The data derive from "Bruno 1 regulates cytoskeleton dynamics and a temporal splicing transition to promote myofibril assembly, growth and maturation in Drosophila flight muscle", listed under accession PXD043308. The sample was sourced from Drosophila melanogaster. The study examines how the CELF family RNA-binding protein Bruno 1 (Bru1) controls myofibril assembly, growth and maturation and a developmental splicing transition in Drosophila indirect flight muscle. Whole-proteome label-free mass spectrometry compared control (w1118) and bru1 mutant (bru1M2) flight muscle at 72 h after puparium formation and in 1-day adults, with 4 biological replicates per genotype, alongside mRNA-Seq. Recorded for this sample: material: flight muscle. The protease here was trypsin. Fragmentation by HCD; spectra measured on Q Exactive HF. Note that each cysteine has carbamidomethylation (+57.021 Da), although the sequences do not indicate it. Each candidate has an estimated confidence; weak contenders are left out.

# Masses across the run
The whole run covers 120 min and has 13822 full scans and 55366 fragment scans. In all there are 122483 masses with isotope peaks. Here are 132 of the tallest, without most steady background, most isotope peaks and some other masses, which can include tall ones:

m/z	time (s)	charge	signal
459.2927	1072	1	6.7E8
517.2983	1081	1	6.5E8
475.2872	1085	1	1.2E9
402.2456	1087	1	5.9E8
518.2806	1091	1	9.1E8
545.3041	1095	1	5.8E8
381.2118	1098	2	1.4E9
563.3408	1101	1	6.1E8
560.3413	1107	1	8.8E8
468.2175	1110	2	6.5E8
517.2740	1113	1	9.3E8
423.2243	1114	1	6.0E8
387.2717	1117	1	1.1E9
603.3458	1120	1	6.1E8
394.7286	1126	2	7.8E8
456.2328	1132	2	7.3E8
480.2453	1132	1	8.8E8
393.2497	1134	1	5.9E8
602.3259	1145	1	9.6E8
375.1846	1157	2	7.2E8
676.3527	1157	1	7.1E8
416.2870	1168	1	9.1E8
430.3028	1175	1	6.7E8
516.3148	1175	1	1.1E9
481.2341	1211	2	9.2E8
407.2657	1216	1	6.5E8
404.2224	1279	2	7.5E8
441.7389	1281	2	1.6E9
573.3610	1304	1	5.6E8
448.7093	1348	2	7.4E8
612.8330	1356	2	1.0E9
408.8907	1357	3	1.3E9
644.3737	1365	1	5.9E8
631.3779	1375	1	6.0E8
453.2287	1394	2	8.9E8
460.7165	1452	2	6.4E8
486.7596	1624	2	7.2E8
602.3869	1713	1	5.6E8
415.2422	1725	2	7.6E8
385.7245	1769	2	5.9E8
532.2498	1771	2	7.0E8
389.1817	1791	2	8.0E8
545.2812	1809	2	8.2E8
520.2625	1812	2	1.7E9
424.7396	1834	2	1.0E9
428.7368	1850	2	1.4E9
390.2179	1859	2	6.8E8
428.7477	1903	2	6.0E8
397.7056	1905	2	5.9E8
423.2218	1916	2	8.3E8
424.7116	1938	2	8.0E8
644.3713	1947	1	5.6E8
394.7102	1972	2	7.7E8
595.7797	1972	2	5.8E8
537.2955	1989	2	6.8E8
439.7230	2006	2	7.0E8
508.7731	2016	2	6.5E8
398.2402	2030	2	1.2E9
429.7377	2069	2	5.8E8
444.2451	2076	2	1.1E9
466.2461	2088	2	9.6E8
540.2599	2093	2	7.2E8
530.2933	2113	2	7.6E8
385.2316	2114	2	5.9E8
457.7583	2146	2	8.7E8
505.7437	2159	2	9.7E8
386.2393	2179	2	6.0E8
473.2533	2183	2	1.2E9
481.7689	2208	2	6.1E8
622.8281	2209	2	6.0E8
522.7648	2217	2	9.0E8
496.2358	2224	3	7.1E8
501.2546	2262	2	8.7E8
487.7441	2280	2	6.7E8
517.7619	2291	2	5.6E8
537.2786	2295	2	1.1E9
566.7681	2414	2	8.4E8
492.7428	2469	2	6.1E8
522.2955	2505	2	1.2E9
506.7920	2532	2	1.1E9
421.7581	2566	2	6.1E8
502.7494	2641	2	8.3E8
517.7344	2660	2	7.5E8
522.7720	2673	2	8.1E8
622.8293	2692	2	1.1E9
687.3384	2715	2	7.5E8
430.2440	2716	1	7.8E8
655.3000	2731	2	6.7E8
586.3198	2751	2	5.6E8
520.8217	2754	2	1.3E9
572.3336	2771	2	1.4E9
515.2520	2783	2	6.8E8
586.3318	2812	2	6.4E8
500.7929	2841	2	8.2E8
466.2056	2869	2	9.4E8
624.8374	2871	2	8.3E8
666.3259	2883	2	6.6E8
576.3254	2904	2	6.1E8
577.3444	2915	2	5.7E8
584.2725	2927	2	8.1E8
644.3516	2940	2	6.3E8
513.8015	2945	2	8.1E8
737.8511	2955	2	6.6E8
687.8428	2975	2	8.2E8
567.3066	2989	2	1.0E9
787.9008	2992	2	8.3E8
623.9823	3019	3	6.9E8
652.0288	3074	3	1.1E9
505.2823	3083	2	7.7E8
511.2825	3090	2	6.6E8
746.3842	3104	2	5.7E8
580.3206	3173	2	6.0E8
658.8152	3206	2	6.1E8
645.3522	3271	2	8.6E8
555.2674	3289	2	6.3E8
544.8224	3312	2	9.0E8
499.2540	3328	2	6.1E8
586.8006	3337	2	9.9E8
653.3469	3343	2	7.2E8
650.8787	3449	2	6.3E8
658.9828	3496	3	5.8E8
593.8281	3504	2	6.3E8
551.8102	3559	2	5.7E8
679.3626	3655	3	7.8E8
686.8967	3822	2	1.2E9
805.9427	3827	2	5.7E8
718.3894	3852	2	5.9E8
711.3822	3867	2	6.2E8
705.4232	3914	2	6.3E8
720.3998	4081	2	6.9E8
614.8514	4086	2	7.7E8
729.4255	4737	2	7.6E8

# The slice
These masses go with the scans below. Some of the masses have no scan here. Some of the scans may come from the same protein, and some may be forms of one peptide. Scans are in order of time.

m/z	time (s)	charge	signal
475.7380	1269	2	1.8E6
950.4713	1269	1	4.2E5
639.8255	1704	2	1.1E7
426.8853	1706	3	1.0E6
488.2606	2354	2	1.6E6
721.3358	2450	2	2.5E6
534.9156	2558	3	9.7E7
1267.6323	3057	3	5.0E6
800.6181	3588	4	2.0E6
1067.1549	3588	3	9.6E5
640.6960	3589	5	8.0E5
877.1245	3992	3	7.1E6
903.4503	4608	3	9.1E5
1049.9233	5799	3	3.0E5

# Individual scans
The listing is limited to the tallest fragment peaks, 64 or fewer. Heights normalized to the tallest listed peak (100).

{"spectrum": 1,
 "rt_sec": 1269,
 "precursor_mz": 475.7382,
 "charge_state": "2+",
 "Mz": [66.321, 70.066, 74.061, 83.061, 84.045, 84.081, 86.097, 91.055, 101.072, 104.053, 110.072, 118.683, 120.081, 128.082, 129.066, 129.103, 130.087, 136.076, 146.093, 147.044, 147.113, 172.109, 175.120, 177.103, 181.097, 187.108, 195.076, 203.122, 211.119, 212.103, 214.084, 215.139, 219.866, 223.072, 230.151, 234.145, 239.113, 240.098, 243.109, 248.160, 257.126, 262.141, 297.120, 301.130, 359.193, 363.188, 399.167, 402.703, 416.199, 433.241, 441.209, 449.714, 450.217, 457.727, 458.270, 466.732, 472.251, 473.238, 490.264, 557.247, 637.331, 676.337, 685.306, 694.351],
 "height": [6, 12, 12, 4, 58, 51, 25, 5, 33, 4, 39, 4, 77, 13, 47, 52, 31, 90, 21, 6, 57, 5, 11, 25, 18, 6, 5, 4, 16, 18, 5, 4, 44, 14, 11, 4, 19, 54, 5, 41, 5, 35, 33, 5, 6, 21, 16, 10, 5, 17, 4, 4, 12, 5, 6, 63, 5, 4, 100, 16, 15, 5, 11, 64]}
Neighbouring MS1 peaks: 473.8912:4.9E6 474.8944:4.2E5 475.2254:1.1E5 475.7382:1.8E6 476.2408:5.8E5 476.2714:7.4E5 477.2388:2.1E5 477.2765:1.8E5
Proposed sequence: QQGFGGQTK
Reliability: 99%
Protein: IP15820p (Q29QX9)
Assignments: 147.113: y1+; 248.160: y2+; 433.241: y4+; 490.264: y5+; 637.331: y6+; 694.351: y7+; 257.126: b2+; 129.103: y1-H2O+; 130.087: y1-NH3+; 230.151: y2-H2O+; 359.193: y3-NH3+; 472.251: y5-H2O+; 473.238: y5-NH3+; 676.337: y7-H2O+; 402.703: y8-H2O++; 239.113: b2-H2O+; 240.098: b2-NH3+; 297.120: b3-NH3+; 557.247: b6-H2O+; 685.306: b7-H2O+; 101.072: a1+; 466.732: prec-H2O++; 243.109: int GGQ; 74.061: imm. T; 84.045: imm. Q-NH3; 84.081: imm. K-NH3; 120.081: imm. F

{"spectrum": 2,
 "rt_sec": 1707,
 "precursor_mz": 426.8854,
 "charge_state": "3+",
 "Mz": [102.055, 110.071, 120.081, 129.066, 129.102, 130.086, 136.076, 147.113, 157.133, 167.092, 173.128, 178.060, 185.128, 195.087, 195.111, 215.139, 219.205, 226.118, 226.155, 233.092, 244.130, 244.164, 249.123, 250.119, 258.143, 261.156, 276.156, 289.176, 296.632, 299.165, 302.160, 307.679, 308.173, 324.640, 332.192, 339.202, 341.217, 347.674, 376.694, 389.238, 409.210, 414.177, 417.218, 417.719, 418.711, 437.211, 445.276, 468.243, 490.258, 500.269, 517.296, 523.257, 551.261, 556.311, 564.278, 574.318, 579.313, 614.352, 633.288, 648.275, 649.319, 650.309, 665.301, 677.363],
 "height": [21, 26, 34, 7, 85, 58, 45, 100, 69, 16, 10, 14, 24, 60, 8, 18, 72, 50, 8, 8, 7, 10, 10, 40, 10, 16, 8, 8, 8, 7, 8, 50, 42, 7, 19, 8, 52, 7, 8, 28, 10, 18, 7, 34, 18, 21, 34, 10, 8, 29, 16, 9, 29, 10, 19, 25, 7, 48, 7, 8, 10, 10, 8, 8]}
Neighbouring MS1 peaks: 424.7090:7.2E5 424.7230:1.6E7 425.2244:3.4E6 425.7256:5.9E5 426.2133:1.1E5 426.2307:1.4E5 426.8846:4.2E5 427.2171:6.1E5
Proposed sequence: GHLENNPQLEK
Reliability: 99%
Protein: Large ribosomal subunit protein uL10 (RpLP0, P19889)
Assignments: 147.113: y1+; 276.156: y2+; 389.238: y3+; 517.296: y4+; 614.352: y5+; 307.679: y5++; 195.087: b2+; 308.173: b3+; 437.211: b4+; 551.261: b5+; 665.301: b6+; 129.102: y1-H2O+; 130.086: y1-NH3+; 258.143: y2-H2O+; 500.269: y4-NH3+; 299.165: y5-NH3++; 648.275: b6-NH3+; 324.640: b6-NH3++; 167.092: a2+; 339.202: int PQL; 468.243: int PQLE; 102.055: imm. E; 110.071: imm. H

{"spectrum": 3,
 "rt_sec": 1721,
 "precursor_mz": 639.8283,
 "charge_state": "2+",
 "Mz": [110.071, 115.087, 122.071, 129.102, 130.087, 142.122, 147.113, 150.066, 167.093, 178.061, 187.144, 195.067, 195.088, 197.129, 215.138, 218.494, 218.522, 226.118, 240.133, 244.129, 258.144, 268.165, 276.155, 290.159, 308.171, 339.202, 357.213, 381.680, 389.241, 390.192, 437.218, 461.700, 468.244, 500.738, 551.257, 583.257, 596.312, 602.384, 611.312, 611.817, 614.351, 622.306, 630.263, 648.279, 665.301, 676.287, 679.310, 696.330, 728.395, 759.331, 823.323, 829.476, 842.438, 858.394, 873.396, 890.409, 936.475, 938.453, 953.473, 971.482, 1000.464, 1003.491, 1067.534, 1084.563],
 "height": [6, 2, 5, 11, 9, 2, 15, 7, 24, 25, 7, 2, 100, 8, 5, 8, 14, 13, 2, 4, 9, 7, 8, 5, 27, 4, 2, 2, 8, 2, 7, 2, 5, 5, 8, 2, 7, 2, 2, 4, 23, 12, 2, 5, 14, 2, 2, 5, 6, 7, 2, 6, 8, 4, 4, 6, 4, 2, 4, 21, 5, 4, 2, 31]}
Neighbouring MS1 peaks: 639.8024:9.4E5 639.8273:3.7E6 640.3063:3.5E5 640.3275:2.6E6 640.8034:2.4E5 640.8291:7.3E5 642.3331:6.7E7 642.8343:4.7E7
Same neutral mass as scan 2, in a different charge state and at about the same time. The peaks in common include scan 2's b3+, b4+, b5+, b6+, y1+, y2+, y3+ and y5+.
Proposed sequence: GHLENNPQLEK
Reliability: 99%
Protein: Large ribosomal subunit protein uL10 (RpLP0, P19889)
Assignments: 147.113: y1+; 276.155: y2+; 389.241: y3+; 614.351: y5+; 728.395: y6+; 842.438: y7+; 971.482: y8+; 1084.563: y9+; 611.312: y10++; 195.088: b2+; 308.171: b3+; 437.218: b4+; 551.257: b5+; 665.301: b6+; 381.680: b7++; 890.409: b8+; 1003.491: b9+; 129.102: y1-H2O+; 130.087: y1-NH3+; 258.144: y2-H2O+; 953.473: y8-H2O+; 1067.534: y9-NH3+; 290.159: b3-H2O+; 648.279: b6-NH3+; 167.093: a2+; 226.118: int PQ; 339.202: int PQL; 468.244: int PQLE; 110.071: imm. H

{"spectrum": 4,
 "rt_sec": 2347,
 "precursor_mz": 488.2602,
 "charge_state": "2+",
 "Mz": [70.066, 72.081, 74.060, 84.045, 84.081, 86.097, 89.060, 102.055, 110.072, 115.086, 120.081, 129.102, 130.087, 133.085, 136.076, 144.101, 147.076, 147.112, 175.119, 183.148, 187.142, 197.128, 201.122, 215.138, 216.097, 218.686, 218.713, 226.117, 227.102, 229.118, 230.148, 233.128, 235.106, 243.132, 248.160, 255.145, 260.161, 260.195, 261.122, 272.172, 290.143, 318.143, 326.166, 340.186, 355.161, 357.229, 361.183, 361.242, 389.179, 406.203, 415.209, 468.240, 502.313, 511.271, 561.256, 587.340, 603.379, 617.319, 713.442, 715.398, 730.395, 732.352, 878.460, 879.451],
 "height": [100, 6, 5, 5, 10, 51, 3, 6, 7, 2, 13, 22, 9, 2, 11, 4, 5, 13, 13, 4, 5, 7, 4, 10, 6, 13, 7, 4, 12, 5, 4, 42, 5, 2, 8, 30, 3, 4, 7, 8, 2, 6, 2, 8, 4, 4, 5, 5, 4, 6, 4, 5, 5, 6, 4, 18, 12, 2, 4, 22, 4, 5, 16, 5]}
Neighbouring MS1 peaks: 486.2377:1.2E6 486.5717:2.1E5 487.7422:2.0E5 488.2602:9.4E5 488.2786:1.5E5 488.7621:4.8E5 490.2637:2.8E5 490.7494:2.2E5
Proposed sequence: not identified

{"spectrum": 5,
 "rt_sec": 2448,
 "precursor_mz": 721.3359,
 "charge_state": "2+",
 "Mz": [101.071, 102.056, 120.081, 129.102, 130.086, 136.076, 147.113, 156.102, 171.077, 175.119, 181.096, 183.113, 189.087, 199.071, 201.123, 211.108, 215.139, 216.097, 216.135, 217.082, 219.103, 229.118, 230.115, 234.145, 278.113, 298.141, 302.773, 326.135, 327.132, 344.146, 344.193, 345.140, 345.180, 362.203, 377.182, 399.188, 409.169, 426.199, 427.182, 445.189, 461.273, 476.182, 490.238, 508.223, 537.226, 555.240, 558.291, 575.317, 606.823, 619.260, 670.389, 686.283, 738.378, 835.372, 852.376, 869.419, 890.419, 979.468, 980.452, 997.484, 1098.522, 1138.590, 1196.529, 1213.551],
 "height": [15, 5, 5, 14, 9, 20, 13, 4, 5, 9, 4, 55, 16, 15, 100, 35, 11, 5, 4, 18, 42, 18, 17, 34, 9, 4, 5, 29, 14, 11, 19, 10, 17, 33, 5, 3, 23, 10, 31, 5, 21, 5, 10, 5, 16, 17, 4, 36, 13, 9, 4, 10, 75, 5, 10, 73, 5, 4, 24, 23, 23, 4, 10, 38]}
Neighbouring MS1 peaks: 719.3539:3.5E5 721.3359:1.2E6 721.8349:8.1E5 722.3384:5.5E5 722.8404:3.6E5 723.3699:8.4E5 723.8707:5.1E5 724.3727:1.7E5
Proposed sequence: EVDTQMYNVQSK
Reliability: 99%
Protein: Tubulin beta chain (betaTub97EF, Q8MST5)
Assignments: 147.113: y1+; 234.145: y2+; 362.203: y3+; 461.273: y4+; 575.317: y5+; 738.378: y6+; 869.419: y7+; 997.484: y8+; 1098.522: y9+; 1213.551: y10+; 229.118: b2+; 344.146: b3+; 445.189: b4+; 129.102: y1-H2O+; 130.086: y1-NH3+; 216.135: y2-H2O+; 344.193: y3-H2O+; 345.180: y3-NH3+; 558.291: y5-NH3+; 979.468: y8-H2O+; 980.452: y8-NH3+; 490.238: y8-H2O++; 1196.529: y10-NH3+; 211.108: b2-H2O+; 326.135: b3-H2O+; 427.182: b4-H2O+; 555.240: b5-H2O+; 686.283: b6-H2O+; 102.056: a1+; 201.123: a2+; 189.087: int DT-CO; 199.071: int DT-H2O; 216.097: int QS; 217.082: int DT; 230.115: int TQ; 278.113: int YN; 327.132: int DTQ-H2O; 345.140: int DTQ; 377.182: int YNV; 476.182: int DTQM; 508.223: int MYNV; 101.071: imm. Q; 136.076: imm. Y

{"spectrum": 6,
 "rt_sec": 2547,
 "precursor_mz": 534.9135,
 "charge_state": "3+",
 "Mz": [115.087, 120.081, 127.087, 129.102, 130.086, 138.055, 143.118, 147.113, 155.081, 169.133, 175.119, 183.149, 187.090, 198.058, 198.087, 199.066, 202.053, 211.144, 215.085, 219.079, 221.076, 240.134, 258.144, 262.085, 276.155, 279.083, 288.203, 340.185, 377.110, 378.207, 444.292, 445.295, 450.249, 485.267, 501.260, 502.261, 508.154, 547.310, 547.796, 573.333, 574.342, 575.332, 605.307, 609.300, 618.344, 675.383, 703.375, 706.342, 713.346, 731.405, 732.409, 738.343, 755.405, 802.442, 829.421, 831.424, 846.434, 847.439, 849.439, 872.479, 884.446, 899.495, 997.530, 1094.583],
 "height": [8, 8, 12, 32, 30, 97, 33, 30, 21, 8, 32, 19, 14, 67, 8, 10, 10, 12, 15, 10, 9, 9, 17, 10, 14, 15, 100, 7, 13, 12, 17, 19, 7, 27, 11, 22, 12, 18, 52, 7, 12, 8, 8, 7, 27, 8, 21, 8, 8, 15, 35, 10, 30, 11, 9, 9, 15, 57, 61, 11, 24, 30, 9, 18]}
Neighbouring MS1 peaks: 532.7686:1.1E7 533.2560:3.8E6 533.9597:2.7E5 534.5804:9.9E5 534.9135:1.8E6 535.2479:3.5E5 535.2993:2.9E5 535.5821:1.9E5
Proposed sequence: MM[Oxidation]NDPLEHATGIEK via the M+1 peak
Reliability: 50%
Lower-ranked matches: M[Oxidation]MNDPLEHATGIEK via the M+1 peak - 50%
The site of the modification is ambiguous.
Protein: RH49324p (COX5B, Q86NN8)
Assignments (top candidate): 147.113: y1+; 276.155: y2+; 547.310: y5+; 618.344: y6+; 755.405: y7+; 378.207: y7++; 884.446: y8+; 997.530: y9+; 1094.583: y10+; 547.796: y10++; 605.307: y11++; 279.083: b2+; 508.154: b4+; 129.102: y1-H2O+; 130.086: y1-NH3+; 258.144: y2-H2O+; 215.085: b2-CH4SO+; 340.185: int PLE; 377.110: int M[Oxidation]ND

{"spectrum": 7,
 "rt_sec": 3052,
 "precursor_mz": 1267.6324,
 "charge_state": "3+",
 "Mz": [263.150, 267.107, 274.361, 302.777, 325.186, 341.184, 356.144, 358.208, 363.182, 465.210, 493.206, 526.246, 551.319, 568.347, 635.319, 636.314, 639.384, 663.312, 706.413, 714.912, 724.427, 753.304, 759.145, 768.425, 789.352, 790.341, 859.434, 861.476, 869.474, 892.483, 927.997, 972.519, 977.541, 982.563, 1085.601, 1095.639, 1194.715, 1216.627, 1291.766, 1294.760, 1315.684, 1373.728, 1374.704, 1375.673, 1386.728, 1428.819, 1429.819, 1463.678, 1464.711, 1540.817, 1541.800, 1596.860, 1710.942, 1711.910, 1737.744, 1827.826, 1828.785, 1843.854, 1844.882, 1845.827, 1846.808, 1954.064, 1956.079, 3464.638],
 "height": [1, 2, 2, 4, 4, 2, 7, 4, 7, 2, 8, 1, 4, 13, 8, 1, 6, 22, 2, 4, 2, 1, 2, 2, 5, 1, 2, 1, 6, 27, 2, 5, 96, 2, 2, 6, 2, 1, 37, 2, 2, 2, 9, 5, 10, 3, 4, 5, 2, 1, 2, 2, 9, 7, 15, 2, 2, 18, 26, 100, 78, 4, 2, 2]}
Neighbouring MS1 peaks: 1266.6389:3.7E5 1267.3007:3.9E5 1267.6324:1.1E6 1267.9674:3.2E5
Proposed sequence: none found

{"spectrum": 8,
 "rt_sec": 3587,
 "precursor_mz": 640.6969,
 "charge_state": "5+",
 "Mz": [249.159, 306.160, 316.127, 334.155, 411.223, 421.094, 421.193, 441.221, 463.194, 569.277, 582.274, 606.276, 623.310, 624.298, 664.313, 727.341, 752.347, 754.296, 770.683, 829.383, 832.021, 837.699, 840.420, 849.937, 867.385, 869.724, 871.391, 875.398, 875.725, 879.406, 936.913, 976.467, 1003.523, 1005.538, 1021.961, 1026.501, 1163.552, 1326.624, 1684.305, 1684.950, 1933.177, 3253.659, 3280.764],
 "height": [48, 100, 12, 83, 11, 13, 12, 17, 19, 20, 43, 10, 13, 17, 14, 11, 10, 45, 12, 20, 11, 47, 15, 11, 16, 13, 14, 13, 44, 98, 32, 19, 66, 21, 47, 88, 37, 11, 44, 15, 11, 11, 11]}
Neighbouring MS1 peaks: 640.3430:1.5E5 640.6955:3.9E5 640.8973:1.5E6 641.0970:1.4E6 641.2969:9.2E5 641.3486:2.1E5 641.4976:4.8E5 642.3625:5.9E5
Proposed sequence: FWEIISDEHGIDPNGYYHGESALQHER
Reliability: 99%
Protein: Tubulin beta chain (betaTub97EF, Q8MST5)
Assignments: 441.221: y3+; 569.277: y4+; 840.420: y7+; 1026.501: y9+; 1163.552: y10+; 582.274: y10++; 1326.624: y11+; 879.406: y15++; 936.913: y16++; 1021.961: y18++; 727.341: y19+++; 837.699: y22+++; 875.398: y23+++; 334.155: b2+; 463.194: b3+; 664.313: b11++; 306.160: a2+; 316.127: int WE

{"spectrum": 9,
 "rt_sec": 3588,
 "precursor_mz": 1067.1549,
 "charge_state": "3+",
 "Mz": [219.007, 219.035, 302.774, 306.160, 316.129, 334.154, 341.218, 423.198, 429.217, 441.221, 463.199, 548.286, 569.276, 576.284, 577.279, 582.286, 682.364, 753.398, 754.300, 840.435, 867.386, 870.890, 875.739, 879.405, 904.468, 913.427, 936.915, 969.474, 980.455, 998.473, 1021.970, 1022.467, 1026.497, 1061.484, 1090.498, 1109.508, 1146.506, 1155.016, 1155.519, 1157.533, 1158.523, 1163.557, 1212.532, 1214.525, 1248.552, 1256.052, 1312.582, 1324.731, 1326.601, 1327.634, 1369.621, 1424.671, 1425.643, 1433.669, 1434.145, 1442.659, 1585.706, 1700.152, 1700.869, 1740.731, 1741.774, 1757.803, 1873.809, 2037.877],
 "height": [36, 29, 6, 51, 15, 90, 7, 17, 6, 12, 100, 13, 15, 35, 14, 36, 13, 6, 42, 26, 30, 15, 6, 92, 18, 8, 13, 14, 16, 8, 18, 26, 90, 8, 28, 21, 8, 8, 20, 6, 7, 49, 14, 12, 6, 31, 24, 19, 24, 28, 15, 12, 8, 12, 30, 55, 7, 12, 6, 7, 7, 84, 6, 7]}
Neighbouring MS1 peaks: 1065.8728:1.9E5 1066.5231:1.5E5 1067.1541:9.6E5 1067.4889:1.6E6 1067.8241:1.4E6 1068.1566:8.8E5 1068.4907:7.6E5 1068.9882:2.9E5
Same neutral mass as scan 8, in a different charge state and at about the same time. Recurring here: that scan's y7+, y9+, y10+, y10++, y11+, y15++, y16++ and y18++.
Proposed sequence: FWEIISDEHGIDPNGYYHGESALQHER
Reliability: 99%
Protein: Tubulin beta chain (betaTub97EF, Q8MST5)
Assignments: 441.221: y3+; 569.276: y4+; 682.364: y5+; 753.398: y6+; 840.435: y7+; 969.474: y8+; 1026.497: y9+; 1163.557: y10+; 582.286: y10++; 1326.601: y11+; 1757.803: y15+; 879.405: y15++; 936.915: y16++; 1021.970: y18++; 1090.498: y19++; 1155.016: y20++; 1212.532: y21++; 1256.052: y22++; 1312.582: y23++; 1433.669: y25++; 334.154: b2+; 463.199: b3+; 576.284: b4+; 1157.533: b9+; 1327.634: b11+; 1442.659: b12+; 870.890: y15-NH3++; 306.160: a2+; 548.286: a4+; 1061.484: prec-NH3+++; 316.129: int WE; 423.198: int HGID; 1022.467: y18++ M+1; 1155.519: y20++ M+1

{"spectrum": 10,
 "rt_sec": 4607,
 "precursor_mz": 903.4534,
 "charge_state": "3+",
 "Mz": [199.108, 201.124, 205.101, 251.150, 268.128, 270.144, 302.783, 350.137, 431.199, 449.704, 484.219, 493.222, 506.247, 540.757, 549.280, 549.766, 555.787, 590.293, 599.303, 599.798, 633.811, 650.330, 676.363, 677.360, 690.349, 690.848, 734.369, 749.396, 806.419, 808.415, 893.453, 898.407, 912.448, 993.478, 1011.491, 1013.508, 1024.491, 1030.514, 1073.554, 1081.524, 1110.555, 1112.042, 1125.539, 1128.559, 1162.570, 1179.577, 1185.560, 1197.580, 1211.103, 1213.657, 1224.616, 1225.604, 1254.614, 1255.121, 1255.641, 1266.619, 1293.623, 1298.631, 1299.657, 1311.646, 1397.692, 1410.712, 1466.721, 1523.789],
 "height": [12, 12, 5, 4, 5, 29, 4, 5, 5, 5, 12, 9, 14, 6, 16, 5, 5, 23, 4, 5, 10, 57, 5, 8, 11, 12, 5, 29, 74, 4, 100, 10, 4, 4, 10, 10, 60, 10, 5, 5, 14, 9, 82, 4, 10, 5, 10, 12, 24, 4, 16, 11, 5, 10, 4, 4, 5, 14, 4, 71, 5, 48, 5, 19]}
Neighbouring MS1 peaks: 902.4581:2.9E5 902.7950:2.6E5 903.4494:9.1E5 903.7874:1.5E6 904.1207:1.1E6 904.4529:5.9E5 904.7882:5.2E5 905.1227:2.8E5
Proposed sequence: LSSPTYGDLNHLVSVTMSGVTTCLR
Reliability: 99%
Protein: Tubulin beta chain (betaTub97EF, Q8MST5)
Assignments: 549.280: y4+; 650.330: y5+; 749.396: y6+; 806.419: y7+; 893.453: y8+; 1024.491: y9+; 1125.539: y10+; 1224.616: y11+; 1311.646: y12+; 1410.712: y13+; 1523.789: y14+; 1030.514: y19++; 1112.042: y20++; 1162.570: y21++; 1211.103: y22++; 1254.614: y23++; 201.124: b2+; 1185.560: b11+; 1298.631: b12+; 1397.692: b13+; 1293.623: y12-H2O+; 993.478: y18-NH3++; 270.144: b3-H2O+; 690.349: b13-H2O++; 690.848: b13-NH3++; 1466.721: b14-H2O+; 734.369: b14-NH3++; 199.108: int PT; 251.150: int HL; 1255.121: y23++ M+1

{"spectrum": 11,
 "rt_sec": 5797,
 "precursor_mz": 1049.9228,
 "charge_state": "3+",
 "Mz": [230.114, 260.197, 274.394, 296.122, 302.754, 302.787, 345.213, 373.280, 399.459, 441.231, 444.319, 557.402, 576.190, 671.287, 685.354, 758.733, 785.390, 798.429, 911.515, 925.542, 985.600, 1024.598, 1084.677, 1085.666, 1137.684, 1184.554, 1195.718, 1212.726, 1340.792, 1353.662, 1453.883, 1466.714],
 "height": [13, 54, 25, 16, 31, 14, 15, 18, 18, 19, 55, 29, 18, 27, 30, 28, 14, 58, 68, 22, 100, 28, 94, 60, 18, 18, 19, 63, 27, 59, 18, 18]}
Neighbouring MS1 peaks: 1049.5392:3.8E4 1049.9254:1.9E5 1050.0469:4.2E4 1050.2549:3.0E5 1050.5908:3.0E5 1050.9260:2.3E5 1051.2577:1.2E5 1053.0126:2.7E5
Proposed sequence: VGDTLAQLLILDDPTELQQVNNSLLAIIK
Reliability: 99%
Protein: Apoptosis inhibitor 5 homolog (cass, Q9V431)
Assignments: 260.197: y2+; 373.280: y3+; 444.319: y4+; 557.402: y5+; 985.600: y9+; 1084.677: y10+; 1212.726: y11+; 1340.792: y12+; 1453.883: y13+; 685.354: b7+; 798.429: b8+; 911.515: b9+; 1024.598: b10+; 1137.684: b11+; 1195.718: y11-NH3+; 441.231: int PTEL

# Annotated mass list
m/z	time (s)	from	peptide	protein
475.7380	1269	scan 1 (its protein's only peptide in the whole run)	QQGFGGQTK	IP15820p (Q29QX9) (rests on one peptide)
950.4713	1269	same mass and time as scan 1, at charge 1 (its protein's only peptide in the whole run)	QQGFGGQTK	IP15820p (Q29QX9) (rests on one peptide)
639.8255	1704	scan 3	GHLENNPQLEK	RpLP0
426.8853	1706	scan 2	GHLENNPQLEK	RpLP0
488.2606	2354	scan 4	unknown	-
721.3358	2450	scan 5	EVDTQMYNVQSK	betaTub97EF
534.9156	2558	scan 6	MM[Oxidation]NDPLEHATGIEK via the M+1 peak (site uncertain)	COX5B
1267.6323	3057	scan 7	unknown	-
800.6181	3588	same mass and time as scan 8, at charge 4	FWEIISDEHGIDPNGYYHGESALQHER	betaTub97EF
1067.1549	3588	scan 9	FWEIISDEHGIDPNGYYHGESALQHER	betaTub97EF
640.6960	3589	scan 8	FWEIISDEHGIDPNGYYHGESALQHER	betaTub97EF
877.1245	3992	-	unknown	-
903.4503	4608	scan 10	LSSPTYGDLNHLVSVTMSGVTTCLR	betaTub97EF
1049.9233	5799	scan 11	VGDTLAQLLILDDPTELQQVNNSLLAIIK	cass

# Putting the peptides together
- Scans 5, 8, 9 and 10: 3 peptides of Tubulin beta chain (betaTub97EF, Q8MST5). These scans cover residues 20-46, 217-241 and 325-336 of its 457 residues.